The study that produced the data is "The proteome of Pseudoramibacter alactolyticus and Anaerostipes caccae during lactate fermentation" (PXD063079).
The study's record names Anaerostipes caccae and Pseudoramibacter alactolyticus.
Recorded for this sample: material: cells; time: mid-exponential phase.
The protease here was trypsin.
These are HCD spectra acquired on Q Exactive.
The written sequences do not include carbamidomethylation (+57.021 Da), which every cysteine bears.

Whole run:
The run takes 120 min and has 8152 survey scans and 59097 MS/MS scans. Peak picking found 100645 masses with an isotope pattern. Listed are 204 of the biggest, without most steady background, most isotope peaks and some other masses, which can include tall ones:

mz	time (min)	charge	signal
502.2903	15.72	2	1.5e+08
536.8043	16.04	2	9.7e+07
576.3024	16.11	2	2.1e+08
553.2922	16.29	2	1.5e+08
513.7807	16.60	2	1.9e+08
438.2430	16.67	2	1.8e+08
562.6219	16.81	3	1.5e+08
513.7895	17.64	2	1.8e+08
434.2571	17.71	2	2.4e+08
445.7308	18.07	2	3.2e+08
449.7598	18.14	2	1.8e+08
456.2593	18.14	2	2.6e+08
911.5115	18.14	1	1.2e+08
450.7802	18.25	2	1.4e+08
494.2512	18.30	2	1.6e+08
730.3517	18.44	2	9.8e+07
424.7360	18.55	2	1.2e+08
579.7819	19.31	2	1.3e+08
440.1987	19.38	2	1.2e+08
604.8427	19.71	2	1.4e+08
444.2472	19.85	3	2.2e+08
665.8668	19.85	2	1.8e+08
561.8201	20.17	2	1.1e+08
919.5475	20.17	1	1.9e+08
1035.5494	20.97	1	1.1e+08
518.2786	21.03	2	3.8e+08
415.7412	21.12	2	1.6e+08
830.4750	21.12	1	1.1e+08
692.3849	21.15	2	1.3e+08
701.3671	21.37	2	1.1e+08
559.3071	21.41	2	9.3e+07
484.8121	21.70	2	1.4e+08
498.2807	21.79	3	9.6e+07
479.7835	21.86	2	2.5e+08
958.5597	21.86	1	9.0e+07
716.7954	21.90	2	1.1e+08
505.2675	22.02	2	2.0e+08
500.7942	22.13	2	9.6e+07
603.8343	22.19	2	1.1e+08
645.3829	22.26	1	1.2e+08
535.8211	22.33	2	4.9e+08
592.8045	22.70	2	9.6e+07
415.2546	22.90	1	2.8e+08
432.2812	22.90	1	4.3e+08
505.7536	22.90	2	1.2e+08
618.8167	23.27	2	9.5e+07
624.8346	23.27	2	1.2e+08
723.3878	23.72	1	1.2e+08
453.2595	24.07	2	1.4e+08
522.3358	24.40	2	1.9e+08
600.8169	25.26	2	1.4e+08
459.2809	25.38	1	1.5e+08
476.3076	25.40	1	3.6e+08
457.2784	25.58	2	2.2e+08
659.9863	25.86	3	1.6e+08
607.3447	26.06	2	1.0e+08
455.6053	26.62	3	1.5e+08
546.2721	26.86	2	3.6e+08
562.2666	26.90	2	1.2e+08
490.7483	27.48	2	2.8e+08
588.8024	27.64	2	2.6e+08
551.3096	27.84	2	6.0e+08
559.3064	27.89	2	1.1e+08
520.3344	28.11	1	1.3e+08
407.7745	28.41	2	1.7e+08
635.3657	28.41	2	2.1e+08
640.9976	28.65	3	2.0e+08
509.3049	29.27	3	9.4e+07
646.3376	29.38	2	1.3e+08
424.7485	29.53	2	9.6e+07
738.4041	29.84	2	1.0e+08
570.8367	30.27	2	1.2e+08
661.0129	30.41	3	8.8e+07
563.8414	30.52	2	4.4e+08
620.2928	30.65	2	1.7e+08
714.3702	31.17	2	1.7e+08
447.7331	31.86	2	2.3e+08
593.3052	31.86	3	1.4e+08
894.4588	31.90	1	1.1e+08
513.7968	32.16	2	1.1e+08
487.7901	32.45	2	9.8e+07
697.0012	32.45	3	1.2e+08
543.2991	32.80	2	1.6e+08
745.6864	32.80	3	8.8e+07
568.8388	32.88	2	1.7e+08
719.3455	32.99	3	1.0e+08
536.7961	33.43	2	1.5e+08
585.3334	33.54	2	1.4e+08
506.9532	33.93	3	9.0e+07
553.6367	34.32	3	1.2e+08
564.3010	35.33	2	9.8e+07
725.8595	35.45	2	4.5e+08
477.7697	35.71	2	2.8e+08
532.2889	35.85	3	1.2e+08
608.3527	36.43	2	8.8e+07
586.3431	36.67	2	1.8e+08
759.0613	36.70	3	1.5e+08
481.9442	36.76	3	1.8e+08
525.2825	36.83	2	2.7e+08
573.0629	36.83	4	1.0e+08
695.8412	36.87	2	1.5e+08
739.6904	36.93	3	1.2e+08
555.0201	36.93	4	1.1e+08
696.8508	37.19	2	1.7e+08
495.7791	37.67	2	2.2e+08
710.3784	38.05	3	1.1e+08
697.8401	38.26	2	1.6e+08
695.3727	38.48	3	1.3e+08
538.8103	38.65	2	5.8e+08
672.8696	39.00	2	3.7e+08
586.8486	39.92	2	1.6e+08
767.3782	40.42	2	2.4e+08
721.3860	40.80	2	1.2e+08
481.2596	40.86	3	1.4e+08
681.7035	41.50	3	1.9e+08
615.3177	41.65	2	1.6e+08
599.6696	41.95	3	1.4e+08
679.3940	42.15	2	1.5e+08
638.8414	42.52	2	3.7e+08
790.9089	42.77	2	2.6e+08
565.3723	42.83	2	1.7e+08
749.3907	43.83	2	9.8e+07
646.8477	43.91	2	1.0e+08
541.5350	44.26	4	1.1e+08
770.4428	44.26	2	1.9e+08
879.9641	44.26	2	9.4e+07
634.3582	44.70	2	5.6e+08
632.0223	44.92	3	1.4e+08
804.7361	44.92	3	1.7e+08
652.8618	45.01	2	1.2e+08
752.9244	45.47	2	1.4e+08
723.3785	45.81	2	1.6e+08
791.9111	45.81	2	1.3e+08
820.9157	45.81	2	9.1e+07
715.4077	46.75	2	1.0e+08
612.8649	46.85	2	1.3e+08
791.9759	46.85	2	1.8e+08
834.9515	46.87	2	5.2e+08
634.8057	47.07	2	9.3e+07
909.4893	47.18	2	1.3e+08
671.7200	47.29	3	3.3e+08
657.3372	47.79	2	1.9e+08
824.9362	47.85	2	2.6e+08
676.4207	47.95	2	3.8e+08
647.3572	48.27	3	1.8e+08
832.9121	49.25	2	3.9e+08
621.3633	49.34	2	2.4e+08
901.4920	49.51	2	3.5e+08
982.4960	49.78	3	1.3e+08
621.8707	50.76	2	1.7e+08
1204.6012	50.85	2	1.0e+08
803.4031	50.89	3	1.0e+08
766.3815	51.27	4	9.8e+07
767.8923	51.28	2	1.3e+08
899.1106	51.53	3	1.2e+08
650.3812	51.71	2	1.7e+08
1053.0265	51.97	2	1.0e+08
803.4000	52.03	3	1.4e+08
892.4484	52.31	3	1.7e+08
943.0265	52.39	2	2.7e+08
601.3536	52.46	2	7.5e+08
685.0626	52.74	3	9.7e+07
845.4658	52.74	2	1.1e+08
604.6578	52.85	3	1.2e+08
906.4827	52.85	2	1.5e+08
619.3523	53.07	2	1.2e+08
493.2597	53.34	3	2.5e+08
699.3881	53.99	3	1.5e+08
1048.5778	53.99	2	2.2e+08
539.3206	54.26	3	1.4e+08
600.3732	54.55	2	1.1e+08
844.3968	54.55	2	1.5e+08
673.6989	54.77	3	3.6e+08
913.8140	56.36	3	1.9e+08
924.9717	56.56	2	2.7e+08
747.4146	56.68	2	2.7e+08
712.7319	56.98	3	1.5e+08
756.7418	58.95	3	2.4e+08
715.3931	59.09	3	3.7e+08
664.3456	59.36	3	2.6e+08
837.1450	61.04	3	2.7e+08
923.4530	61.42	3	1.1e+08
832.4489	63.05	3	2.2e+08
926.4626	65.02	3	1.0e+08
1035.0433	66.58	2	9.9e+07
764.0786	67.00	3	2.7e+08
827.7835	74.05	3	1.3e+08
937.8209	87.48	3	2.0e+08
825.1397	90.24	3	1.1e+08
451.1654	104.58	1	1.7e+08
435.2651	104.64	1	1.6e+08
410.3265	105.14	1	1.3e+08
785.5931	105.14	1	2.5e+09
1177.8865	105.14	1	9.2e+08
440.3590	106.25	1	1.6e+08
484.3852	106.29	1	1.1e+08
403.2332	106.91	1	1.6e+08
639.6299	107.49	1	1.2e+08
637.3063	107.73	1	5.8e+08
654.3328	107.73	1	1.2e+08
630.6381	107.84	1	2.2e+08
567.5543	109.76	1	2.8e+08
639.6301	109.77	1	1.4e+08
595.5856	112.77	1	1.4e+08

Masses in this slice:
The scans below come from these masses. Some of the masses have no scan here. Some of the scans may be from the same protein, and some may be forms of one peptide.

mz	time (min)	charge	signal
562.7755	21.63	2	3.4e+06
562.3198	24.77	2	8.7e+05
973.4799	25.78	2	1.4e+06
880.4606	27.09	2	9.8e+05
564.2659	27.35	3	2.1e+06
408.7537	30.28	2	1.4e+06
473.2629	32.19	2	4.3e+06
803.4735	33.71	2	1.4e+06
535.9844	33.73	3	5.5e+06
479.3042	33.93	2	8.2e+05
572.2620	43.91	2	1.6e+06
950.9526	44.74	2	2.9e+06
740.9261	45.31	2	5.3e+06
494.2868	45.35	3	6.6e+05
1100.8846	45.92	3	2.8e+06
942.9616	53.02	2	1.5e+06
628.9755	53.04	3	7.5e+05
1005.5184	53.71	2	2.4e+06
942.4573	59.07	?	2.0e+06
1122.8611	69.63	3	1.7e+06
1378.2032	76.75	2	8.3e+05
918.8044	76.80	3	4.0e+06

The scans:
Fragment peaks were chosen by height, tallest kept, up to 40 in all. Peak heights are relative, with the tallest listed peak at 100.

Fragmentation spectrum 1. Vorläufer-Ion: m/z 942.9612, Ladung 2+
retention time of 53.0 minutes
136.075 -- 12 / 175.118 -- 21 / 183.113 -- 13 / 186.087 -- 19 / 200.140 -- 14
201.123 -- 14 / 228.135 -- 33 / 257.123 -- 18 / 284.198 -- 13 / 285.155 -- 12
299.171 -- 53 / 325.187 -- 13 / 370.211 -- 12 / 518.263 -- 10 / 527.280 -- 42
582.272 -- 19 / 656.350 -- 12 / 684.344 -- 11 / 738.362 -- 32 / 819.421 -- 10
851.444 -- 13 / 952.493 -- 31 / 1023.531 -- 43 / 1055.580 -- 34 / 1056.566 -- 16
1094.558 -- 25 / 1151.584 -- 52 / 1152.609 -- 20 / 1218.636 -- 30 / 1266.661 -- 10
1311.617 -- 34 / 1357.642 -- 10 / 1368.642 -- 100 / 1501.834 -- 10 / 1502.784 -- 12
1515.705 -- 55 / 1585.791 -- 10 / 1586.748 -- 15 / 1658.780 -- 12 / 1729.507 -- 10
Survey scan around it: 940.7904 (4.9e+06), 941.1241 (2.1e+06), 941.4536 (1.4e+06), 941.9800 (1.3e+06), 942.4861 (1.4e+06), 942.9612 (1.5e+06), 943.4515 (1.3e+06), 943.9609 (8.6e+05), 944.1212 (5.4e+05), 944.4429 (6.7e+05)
Ions assigned: [(175.118, "y1"), (582.272, "y4"), (738.362, "y6"), (851.444, "y7"), (952.493, "y8"), (1023.531, "y9"), (1094.558, "y10"), (1151.584, "y11"), (1311.617, "y12"), (1368.642, "y13"), (1515.705, "y14"), (1586.748, "y15"), (228.135, "b2"), (299.171, "b3"), (370.211, "b4"), (200.140, "a2"), (186.087, "int(NA)"), (257.123, "int(NAA)")]
Top candidate: INAAFGCGAATIGVMFER
How sure: almost certain
Source protein: Trans-2-enoyl-CoA reductase [NADH] (fabV, B0MCC2, Anaerostipes caccae)
Probable co-eluting peptide: IGLVNAVYPQAELLDAAK/2 at m/z 943.03, with b3 284.198, y10 1055.580, y11 1218.636, y14 1502.784

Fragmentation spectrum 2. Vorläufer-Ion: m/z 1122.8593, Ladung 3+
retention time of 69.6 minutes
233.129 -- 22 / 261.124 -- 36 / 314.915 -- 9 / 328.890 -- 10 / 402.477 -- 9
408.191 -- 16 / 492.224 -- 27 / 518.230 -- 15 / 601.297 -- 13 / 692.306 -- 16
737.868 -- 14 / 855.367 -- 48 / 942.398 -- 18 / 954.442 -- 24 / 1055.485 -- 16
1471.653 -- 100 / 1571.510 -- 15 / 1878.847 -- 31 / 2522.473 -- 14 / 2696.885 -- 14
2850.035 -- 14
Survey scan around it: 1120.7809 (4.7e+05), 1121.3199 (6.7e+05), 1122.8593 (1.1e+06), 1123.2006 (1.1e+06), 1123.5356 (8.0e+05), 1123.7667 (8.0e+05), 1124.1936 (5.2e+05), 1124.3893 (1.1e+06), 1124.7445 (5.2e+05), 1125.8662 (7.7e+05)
Ions assigned: [(492.224, "y5"), (692.306, "y7"), (855.367, "y8"), (954.442, "y9"), (1471.653, "y13"), (1878.847, "y16"), (942.398, "b9"), (1055.485, "b10"), (233.129, "int(PY-CO)"), (261.124, "int(PY)"), (408.191, "int(PYF)")]
Top candidate: SLVDGPEDEIITFAPYFPEYQVYAEGAGCK selected as M+1
How sure: highly likely
Source protein: Aminotransferase (ANACAC_00060, B0M933, Anaerostipes caccae)

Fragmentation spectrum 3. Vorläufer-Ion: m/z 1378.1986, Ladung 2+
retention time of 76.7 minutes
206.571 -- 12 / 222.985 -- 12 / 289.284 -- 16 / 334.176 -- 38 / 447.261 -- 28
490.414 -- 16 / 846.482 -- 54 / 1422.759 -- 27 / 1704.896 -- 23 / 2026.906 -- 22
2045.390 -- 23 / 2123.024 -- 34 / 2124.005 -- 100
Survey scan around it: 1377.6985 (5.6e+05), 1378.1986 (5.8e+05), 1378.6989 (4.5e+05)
Ions assigned: [(846.482, "y8"), (2123.024, "y19"), (334.176, "b3"), (447.261, "b4")]
Top candidate: IGYIIAPCEAEDYADLLPVFIASGR selected as M+2
How sure: about even
Source protein: Aminotransferase (ANACAC_00060, B0M933, Anaerostipes caccae), if the peptide is right

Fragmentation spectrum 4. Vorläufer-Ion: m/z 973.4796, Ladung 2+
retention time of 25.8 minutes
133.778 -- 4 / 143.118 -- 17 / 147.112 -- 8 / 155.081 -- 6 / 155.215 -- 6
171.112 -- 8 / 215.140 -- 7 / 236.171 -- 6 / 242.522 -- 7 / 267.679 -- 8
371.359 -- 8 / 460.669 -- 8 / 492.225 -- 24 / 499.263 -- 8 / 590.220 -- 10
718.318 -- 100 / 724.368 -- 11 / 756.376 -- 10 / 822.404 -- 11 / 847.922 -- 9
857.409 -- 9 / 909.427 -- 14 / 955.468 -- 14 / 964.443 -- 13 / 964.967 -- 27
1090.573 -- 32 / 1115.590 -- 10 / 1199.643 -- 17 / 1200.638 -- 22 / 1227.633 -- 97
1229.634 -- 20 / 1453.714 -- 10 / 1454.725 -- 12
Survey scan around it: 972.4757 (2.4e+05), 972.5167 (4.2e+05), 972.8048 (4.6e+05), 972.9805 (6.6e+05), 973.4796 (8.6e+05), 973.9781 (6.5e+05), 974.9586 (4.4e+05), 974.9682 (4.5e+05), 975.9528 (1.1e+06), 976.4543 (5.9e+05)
Ions assigned: [(147.112, "y1"), (492.225, "y4"), (718.318, "y6"), (1090.573, "b9"), (1227.633, "b10"), (1453.714, "b12"), (1199.643, "a10"), (215.140, "int(LT)"), (1200.638, "a10 13C"), (1454.725, "b12 13C")]
Top candidate: VREFLCLTAHPEGCQK selected as M+1
How sure: more likely than not
Source protein: Trans-2-enoyl-CoA reductase [NADH] (fabV, B0MCC2, Anaerostipes caccae), if the peptide is right

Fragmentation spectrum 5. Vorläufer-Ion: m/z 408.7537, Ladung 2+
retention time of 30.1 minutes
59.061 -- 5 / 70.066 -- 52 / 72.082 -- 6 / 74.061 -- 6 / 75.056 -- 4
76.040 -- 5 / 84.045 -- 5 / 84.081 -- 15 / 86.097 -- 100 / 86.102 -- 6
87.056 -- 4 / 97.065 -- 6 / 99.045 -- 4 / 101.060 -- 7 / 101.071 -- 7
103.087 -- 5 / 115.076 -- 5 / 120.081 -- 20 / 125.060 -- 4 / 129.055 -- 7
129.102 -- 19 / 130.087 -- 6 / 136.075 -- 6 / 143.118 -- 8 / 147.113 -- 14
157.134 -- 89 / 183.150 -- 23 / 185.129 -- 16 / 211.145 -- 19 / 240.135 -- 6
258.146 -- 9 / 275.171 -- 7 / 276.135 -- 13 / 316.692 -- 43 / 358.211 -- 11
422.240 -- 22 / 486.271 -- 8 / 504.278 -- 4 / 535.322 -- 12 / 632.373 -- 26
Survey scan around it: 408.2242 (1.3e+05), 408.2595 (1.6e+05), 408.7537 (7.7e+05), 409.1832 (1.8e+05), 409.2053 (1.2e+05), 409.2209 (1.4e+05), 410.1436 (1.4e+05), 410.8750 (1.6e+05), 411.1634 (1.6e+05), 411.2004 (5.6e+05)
Ions assigned: [(147.113, "y1"), (275.171, "y2"), (422.240, "y3"), (535.322, "y4"), (632.373, "y5"), (316.692, "y5^2"), (185.129, "b2"), (129.102, "y1-H2O"), (130.087, "y1-NH3"), (258.146, "y2-NH3"), (157.134, "a2"), (183.150, "int(LP-CO)"), (211.145, "int(LP)"), (276.135, "int(FQ)"), (358.211, "int(PLF)"), (486.271, "int(PLFQ)"), (70.066, "imm. P"), (84.045, "imm. Q-NH3"), (84.081, "imm. K-NH3"), (86.097, "imm. L/I"), (101.071, "imm. Q"), (120.081, "imm. F")]
Top candidate: ALPLFQK
How sure: highly likely
Source protein: Aminotransferase (ANACAC_00060, B0M933, Anaerostipes caccae)

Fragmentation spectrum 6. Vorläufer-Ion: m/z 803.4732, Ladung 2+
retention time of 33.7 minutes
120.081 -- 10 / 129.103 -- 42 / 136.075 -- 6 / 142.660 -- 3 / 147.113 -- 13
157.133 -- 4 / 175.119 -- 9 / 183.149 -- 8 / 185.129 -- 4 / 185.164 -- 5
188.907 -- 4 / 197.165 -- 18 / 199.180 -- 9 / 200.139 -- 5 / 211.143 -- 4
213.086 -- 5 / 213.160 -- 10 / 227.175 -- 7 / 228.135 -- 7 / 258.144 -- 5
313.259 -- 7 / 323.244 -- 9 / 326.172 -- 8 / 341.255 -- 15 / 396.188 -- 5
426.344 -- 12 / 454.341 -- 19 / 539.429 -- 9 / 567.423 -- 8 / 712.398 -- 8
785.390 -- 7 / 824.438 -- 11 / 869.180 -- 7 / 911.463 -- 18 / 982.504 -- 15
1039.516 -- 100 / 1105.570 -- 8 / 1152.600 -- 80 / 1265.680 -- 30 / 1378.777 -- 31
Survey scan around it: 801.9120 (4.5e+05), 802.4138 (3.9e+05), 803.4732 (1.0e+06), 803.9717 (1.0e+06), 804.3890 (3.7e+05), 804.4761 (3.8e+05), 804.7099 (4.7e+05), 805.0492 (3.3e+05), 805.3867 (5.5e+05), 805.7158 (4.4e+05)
Ions assigned: [(175.119, "y1"), (824.438, "y8"), (911.463, "y9"), (982.504, "y10"), (1039.516, "y11"), (1152.600, "y12"), (1265.680, "y13"), (1378.777, "y14"), (341.255, "b3"), (454.341, "b4"), (567.423, "b5"), (211.143, "b2-NH3"), (323.244, "b3-H2O"), (313.259, "a3"), (426.344, "a4"), (539.429, "a5"), (157.133, "int(LA-CO)"), (185.129, "int(LA)"), (185.164, "int(VL-CO)"), (199.180, "int(LI-CO)"), (213.160, "int(VL)"), (227.175, "int(LI)"), (136.075, "imm. Y")]
Top candidate: KVLIIGASTGYGLASR
How sure: almost certain
Source protein: Trans-2-enoyl-CoA reductase [NADH] (fabV, B0MCC2, Anaerostipes caccae)

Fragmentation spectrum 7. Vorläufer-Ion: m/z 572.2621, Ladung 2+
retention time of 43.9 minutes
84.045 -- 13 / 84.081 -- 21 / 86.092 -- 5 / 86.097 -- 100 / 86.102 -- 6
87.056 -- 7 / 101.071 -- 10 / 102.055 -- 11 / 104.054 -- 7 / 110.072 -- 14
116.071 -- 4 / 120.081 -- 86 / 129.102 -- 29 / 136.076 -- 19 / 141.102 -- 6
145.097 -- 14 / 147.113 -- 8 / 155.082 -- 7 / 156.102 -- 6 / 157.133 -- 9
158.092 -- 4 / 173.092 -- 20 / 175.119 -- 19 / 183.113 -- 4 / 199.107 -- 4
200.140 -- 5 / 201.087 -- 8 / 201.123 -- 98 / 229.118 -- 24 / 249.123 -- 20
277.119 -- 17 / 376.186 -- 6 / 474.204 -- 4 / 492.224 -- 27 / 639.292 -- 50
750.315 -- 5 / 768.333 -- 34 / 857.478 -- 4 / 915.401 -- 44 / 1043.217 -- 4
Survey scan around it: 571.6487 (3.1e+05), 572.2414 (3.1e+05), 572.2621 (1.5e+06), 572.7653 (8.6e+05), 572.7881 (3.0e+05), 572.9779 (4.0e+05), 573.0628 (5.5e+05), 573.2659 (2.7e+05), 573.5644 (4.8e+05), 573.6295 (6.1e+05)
Ions assigned: [(175.119, "y1"), (492.224, "y4"), (639.292, "y5"), (768.333, "y6"), (915.401, "y7"), (229.118, "b2"), (376.186, "b3"), (158.092, "y1-NH3"), (201.123, "a2"), (249.123, "int(FE-CO)"), (277.119, "int(FE)"), (84.045, "imm. E-H2O"), (86.097, "imm. L/I"), (102.055, "imm. E"), (104.054, "imm. M"), (120.081, "imm. F")]
Top candidate: DIFEFGMER
How sure: almost certain
Source protein: Aminotransferase (ANACAC_00060, B0M933, Anaerostipes caccae)

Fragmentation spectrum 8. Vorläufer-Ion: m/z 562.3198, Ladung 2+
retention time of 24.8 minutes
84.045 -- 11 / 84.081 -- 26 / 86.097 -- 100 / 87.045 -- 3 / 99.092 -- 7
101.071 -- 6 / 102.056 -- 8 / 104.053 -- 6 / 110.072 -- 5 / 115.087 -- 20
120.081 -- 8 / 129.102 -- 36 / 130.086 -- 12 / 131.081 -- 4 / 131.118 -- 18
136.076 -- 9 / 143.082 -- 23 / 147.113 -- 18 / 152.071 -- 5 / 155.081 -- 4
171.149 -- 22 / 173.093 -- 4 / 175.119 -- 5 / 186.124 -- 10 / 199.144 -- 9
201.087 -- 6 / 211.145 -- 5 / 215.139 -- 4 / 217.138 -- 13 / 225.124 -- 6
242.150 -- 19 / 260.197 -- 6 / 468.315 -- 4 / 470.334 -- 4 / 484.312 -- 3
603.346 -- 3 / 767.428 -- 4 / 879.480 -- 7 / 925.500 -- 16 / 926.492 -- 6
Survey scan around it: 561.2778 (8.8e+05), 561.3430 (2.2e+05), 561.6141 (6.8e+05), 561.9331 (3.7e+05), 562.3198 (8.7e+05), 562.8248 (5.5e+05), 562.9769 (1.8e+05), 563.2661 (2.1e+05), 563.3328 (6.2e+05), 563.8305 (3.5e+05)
Ions assigned: [(147.113, "y1"), (260.197, "y2"), (767.428, "y7"), (925.500, "y9"), (199.144, "b2"), (129.102, "y1-H2O"), (130.086, "y1-NH3"), (171.149, "a2"), (84.081, "imm. K-NH3"), (86.097, "imm. L/I"), (136.076, "imm. Y")]
Top candidate: VVSAGTVYSLK
How sure: highly likely
Source protein: Tapetum specific protein TAP35/TAP44 (ANACAC_00490, B0MAB5, Anaerostipes caccae)

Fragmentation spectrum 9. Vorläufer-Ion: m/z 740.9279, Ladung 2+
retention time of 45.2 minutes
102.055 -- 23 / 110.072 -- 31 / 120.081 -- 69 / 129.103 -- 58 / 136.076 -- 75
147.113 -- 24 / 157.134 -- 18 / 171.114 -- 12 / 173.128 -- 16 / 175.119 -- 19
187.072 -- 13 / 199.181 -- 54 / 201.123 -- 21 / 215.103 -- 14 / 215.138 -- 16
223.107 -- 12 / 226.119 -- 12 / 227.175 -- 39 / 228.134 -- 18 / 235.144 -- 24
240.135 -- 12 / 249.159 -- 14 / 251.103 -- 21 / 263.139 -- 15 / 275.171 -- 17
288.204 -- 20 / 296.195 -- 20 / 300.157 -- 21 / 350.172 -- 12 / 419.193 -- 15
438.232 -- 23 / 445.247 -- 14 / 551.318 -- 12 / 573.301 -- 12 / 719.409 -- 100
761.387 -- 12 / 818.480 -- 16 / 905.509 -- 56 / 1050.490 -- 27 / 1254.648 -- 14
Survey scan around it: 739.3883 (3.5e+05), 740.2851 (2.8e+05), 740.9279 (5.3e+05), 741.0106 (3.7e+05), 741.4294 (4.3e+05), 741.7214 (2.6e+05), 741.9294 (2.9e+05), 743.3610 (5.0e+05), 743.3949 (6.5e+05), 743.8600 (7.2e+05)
Ions assigned: [(147.113, "y1"), (275.171, "y2"), (438.232, "y3"), (551.318, "y4"), (719.409, "y6"), (818.480, "y7"), (905.509, "y8"), (227.175, "b2"), (129.103, "y1-H2O"), (296.195, "b3-H2O"), (199.181, "a2"), (173.128, "int(LS-CO)"), (201.123, "int(LS)"), (223.107, "int(SY-CO)"), (235.144, "int(YV-CO)"), (251.103, "int(SY)"), (263.139, "int(YV)"), (350.172, "int(SYV)"), (445.247, "int(PALY)"), (573.301, "int(PALYQ)"), (136.076, "imm. Y")]
Top candidate: LLSYVSVPALYQK
How sure: almost certain
Source protein: Aminotransferase (ANACAC_00060, B0M933, Anaerostipes caccae)

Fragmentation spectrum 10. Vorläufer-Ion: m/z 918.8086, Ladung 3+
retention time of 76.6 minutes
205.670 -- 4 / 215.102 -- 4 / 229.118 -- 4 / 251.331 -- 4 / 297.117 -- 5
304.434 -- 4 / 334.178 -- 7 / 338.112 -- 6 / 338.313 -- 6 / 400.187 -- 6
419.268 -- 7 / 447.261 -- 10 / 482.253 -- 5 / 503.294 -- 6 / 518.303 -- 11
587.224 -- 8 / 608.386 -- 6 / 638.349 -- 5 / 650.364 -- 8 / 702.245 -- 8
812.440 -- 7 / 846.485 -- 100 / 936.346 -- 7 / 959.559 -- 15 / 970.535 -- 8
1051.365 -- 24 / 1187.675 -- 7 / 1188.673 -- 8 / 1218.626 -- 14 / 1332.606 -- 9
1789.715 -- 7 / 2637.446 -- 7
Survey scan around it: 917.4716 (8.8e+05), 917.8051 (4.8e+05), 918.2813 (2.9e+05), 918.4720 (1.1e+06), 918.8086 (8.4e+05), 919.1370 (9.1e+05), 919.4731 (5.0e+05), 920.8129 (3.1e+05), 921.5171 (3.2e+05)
Ions assigned: [(503.294, "y5"), (650.364, "y6"), (846.485, "y8"), (959.559, "y9"), (1187.675, "y11"), (334.178, "b3"), (447.261, "b4"), (1332.606, "b12"), (419.268, "a4"), (229.118, "int(DL)"), (702.245, "int(PCEAED)"), (1188.673, "y11 13C")]
Top candidate: IGYIIAPCEAEDYADLLPVFIASGR selected as M+1
How sure: highly likely
Source protein: Aminotransferase (ANACAC_00060, B0M933, Anaerostipes caccae)

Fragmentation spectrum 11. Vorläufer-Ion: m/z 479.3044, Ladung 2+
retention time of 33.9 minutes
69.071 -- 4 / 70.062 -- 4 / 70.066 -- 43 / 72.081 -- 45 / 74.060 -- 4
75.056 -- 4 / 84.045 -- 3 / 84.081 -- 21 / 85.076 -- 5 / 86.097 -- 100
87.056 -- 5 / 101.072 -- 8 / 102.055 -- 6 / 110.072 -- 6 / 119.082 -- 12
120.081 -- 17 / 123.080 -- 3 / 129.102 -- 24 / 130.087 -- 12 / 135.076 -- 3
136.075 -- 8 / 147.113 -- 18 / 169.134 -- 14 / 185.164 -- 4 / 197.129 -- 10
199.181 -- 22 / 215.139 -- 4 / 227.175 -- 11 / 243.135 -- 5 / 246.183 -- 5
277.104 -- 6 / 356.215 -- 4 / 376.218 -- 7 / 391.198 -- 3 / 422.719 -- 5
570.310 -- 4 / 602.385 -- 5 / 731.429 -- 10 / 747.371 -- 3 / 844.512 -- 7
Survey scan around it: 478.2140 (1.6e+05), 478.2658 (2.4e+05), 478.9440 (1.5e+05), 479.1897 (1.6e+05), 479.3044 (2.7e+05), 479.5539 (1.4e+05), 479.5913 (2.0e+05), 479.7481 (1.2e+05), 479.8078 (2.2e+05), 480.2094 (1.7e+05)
Ions assigned: [(147.113, "y1"), (376.218, "y3"), (602.385, "y5"), (731.429, "y6"), (844.512, "y7"), (227.175, "b2"), (356.215, "b3"), (129.102, "y1-H2O"), (130.087, "y1-NH3"), (199.181, "a2"), (197.129, "int(LT-H2O)"), (215.139, "int(LT)"), (243.135, "int(LE)"), (74.060, "imm. T"), (84.045, "imm. E-H2O"), (84.081, "imm. K-NH3"), (86.097, "imm. L/I"), (101.072, "imm. Q"), (102.055, "imm. E")]
Top candidate: ILELLTQK
How sure: almost certain
Source protein: Lactose phosphotransferase system repressor (ANACAC_01623, B0MDI0, Anaerostipes caccae)

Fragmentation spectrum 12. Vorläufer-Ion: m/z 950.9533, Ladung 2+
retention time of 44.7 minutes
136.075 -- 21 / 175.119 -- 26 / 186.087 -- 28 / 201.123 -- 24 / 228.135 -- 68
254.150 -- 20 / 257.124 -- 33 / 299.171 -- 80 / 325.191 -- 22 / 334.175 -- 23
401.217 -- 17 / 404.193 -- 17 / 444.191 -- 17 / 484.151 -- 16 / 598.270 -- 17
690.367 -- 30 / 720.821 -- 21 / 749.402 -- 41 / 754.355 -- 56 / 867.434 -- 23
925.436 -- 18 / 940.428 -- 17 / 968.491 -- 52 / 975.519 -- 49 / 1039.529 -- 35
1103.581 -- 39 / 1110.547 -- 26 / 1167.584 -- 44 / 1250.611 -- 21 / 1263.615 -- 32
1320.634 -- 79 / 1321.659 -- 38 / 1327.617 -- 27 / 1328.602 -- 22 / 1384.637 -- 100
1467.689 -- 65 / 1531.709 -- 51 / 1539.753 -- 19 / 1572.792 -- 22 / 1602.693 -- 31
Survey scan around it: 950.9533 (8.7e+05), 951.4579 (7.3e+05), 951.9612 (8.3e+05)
Relative to scan 1, the neutral mass is about 15.98 Da heavier. Shared peaks include that scan's b2, b3 and y1. Moved by the same mass: scan 1's y4 to 598.270, y6 to 754.355, y7 to 867.434, y8 to 968.491, y9 to 1039.529.
Ions assigned: [(175.119, "y1"), (598.270, "y4"), (754.355, "y6"), (867.434, "y7"), (968.491, "y8"), (1039.529, "y9"), (1110.547, "y10"), (1167.584, "y11"), (1327.617, "y12"), (1384.637, "y13"), (1531.709, "y14"), (228.135, "b2"), (299.171, "b3"), (1103.581, "y11-CH4SO"), (1263.615, "y12-CH4SO"), (1320.634, "y13-CH4SO"), (186.087, "int(NA)"), (257.124, "int(NAA)"), (404.193, "int(NAAF)")]
Top candidate: INAAFGCGAATIGVM(ox)FER
How sure: highly likely
Source protein: Trans-2-enoyl-CoA reductase [NADH] (fabV, B0MCC2, Anaerostipes caccae)

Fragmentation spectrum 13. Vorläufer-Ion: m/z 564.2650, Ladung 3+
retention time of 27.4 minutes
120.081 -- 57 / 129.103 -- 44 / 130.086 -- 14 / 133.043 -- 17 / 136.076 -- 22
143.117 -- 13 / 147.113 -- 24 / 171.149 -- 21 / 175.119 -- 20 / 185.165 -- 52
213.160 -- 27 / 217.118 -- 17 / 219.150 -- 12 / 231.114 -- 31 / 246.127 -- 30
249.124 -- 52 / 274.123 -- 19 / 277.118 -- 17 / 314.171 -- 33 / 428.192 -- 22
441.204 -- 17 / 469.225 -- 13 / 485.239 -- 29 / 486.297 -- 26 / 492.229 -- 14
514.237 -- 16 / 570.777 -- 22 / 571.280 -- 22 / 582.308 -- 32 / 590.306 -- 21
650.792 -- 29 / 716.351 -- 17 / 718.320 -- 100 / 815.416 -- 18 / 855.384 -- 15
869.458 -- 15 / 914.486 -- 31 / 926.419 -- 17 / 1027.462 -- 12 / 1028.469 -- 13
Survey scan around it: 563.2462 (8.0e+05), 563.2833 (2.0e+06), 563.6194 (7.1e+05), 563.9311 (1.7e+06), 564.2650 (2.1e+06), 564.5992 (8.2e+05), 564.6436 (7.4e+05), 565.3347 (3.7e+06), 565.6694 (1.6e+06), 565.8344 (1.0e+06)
Ions assigned: [(147.113, "y1"), (492.229, "y4"), (718.320, "y6"), (855.384, "y7"), (428.192, "y7^2"), (926.419, "y8"), (1027.462, "y9"), (514.237, "y9^2"), (570.777, "y10^2"), (650.792, "y11^2"), (277.118, "b2"), (129.103, "y1-H2O"), (130.086, "y1-NH3"), (249.124, "a2"), (246.127, "int(LC-CO)"), (274.123, "int(LC)"), (120.081, "imm. F"), (133.043, "imm. C(cam)"), (571.280, "y10^2 13C"), (1028.469, "y9 13C")]
Top candidate: EFLCLTAHPEGCQK selected as M+1
How sure: almost certain
Source protein: Trans-2-enoyl-CoA reductase [NADH] (fabV, B0MCC2, Anaerostipes caccae)

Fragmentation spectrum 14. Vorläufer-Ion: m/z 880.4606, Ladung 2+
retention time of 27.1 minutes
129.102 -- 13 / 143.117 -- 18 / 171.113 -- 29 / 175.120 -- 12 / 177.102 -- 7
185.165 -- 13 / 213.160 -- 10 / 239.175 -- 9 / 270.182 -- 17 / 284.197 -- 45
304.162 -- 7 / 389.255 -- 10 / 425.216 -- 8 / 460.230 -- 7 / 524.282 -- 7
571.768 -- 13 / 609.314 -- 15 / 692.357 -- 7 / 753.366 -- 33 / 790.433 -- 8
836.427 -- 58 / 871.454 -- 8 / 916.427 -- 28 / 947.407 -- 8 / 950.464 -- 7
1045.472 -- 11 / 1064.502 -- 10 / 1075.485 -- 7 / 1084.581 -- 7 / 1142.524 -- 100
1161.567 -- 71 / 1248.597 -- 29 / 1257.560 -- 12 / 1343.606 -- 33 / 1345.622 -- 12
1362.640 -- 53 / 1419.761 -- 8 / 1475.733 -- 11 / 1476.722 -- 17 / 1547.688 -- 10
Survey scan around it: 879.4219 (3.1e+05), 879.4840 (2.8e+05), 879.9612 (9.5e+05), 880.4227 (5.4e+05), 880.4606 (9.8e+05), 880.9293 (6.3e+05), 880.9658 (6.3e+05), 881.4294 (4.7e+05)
Ions assigned: [(175.120, "y1"), (425.216, "y3"), (524.282, "y4"), (836.427, "y8"), (950.464, "y9"), (1064.502, "y10"), (1161.567, "y11"), (1248.597, "y12"), (1362.640, "y13"), (1475.733, "y14"), (171.113, "b2"), (284.197, "b3"), (1345.622, "y13-NH3"), (143.117, "a2"), (871.454, "precursor-NH3^2"), (185.165, "int(VL-CO)"), (213.160, "int(VL)")]
Top candidate: AVLINSPNNPSGAVYSR selected as M+1
How sure: almost certain
Source protein: Aminotransferase (ANACAC_00060, B0M933, Anaerostipes caccae)

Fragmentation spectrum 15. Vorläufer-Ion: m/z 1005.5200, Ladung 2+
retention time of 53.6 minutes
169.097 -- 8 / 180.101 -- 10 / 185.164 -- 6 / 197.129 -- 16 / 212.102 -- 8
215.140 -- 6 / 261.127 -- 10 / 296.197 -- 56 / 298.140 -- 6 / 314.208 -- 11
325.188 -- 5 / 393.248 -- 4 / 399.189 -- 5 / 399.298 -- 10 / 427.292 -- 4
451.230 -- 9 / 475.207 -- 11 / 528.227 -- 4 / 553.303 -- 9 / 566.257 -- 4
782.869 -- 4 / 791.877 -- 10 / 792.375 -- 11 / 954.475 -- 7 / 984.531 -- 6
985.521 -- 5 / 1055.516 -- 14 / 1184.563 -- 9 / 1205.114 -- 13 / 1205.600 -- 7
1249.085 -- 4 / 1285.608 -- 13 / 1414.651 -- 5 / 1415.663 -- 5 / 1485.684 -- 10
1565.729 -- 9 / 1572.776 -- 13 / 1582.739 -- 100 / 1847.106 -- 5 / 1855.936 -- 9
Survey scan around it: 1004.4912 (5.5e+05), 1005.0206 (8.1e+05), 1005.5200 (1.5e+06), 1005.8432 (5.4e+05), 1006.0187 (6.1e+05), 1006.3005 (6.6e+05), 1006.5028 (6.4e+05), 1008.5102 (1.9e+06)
Ions assigned: [(451.230, "y3"), (566.257, "y4"), (954.475, "y7"), (1055.516, "y8"), (1184.563, "y9"), (1285.608, "y10"), (1414.651, "y11"), (1485.684, "y12"), (1582.739, "y13"), (791.877, "y13^2"), (215.140, "b2"), (314.208, "b3"), (427.292, "b4"), (782.869, "y13-H2O^2"), (197.129, "b2-H2O"), (296.197, "b3-H2O"), (399.298, "a4"), (169.097, "int(PA)"), (298.140, "int(PAE)"), (399.189, "int(PAET)"), (528.227, "int(PAETE)"), (792.375, "y13^2 13C"), (1415.663, "y11 13C")]
Top candidate: LTVIPAETETFQIDFER selected as M+1
How sure: almost certain
Source protein: Aminotransferase (ANACAC_00060, B0M933, Anaerostipes caccae)

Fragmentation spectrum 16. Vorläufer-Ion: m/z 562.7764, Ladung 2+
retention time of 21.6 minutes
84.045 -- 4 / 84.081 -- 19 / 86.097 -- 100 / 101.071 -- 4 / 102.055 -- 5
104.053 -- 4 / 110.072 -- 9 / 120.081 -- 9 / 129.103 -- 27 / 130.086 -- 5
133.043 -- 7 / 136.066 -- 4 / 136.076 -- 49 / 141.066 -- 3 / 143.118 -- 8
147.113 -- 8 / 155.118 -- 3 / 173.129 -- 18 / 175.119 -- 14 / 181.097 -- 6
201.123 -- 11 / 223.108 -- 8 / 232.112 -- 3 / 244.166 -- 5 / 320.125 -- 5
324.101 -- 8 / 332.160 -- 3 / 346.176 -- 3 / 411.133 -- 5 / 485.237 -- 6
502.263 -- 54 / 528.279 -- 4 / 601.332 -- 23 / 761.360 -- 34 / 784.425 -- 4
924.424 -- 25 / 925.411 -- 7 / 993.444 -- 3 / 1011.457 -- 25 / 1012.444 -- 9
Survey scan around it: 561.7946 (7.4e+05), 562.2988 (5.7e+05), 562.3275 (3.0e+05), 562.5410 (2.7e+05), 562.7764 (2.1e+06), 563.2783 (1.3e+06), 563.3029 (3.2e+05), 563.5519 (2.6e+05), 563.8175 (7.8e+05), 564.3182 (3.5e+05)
Ions assigned: [(175.119, "y1"), (502.263, "y4"), (601.332, "y5"), (761.360, "y6"), (924.424, "y7"), (1011.457, "y8"), (201.123, "b2"), (485.237, "y4-NH3"), (993.444, "y8-H2O"), (346.176, "b3-H2O"), (173.129, "a2"), (324.101, "int(YC)"), (411.133, "int(SYC)"), (84.045, "imm. E-H2O"), (86.097, "imm. L/I"), (102.055, "imm. E"), (133.043, "imm. C(cam)"), (136.076, "imm. Y")]
Top candidate: ISYCVPTER
How sure: almost certain
Source protein: Aminotransferase (ANACAC_00060, B0M933, Anaerostipes caccae)

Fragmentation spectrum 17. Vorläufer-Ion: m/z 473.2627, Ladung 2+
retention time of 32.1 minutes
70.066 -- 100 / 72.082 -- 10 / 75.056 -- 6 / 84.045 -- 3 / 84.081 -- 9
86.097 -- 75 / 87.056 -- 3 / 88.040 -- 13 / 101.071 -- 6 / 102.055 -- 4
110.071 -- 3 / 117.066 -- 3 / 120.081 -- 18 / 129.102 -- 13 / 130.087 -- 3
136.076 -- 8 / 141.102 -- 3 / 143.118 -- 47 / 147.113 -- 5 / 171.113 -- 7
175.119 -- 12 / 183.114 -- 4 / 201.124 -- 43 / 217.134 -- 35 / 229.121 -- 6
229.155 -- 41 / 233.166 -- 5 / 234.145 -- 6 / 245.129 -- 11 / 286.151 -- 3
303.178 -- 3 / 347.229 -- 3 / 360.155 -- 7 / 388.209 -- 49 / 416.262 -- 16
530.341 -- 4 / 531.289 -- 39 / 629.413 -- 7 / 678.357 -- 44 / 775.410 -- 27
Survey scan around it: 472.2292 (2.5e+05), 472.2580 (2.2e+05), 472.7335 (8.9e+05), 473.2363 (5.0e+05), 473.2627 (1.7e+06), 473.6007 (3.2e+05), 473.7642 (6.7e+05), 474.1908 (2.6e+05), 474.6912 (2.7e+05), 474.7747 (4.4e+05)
Ions assigned: [(175.119, "y1"), (303.178, "y2"), (416.262, "y3"), (531.289, "y4"), (678.357, "y5"), (775.410, "y6"), (388.209, "y6^2"), (171.113, "b2"), (286.151, "y2-NH3"), (143.118, "a2"), (217.134, "int(PF-CO)"), (245.129, "int(PF)"), (360.155, "int(PFD)"), (70.066, "imm. P"), (84.045, "imm. Q-NH3"), (86.097, "imm. L/I"), (88.040, "imm. D"), (101.071, "imm. Q"), (120.081, "imm. F")]
Top candidate: GIPFDIQR
How sure: almost certain
Source protein: WxcM-like protein (ANACAC_00203, B0M9A1, Anaerostipes caccae)

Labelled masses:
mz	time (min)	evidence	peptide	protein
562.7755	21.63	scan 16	ISYCVPTER	Aminotransferase (B0M933)
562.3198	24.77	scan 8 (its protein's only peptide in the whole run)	VVSAGTVYSLK	Tapetum specific protein TAP35/TAP44 (B0MAB5) (rests on one peptide)
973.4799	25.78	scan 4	VREFLCLTAHPEGCQK selected as M+1 (uncertain)	fabV, if the peptide is right
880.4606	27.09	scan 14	AVLINSPNNPSGAVYSR selected as M+1	Aminotransferase (B0M933)
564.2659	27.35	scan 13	EFLCLTAHPEGCQK selected as M+1	fabV
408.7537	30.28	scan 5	ALPLFQK	Aminotransferase (B0M933)
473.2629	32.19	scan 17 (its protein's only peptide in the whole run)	GIPFDIQR	WxcM-like protein (B0M9A1) (rests on one peptide)
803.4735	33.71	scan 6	KVLIIGASTGYGLASR	fabV
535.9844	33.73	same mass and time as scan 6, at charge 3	KVLIIGASTGYGLASR	fabV
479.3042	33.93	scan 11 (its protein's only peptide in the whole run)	ILELLTQK	Lactose phosphotransferase system repressor (B0MDI0) (rests on one peptide)
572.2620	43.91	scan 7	DIFEFGMER	Aminotransferase (B0M933)
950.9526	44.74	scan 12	INAAFGCGAATIGVM(ox)FER	fabV
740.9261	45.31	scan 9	LLSYVSVPALYQK	Aminotransferase (B0M933)
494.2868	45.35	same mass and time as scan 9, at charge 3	LLSYVSVPALYQK	Aminotransferase (B0M933)
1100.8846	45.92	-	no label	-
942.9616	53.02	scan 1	INAAFGCGAATIGVMFER	fabV
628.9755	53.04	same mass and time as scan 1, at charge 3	INAAFGCGAATIGVMFER	fabV
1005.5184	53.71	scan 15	LTVIPAETETFQIDFER selected as M+1	Aminotransferase (B0M933)
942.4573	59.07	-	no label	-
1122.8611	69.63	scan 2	SLVDGPEDEIITFAPYFPEYQVYAEGAGCK selected as M+1	Aminotransferase (B0M933)
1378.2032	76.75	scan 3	IGYIIAPCEAEDYADLLPVFIASGR selected as M+2 (uncertain)	Aminotransferase (B0M933), if the peptide is right
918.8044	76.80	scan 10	IGYIIAPCEAEDYADLLPVFIASGR selected as M+1	Aminotransferase (B0M933)

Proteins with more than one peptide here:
- Scans 1, 6, 12 and 13: 3 peptides of Trans-2-enoyl-CoA reductase [NADH] (fabV, B0MCC2, Anaerostipes caccae). These scans cover residues 9-22 and 43-76 of its 398 residues. Scan 4 may belong here too.
- Scans 2, 5, 7, 9, 10, 14, 15 and 16: 8 peptides of Aminotransferase (ANACAC_00060, B0M933, Anaerostipes caccae). These scans cover residues 18-26, 116-162, 173-189, 255-292, 371-379 and 383-389 of its 397 residues. Scan 3 may belong here too.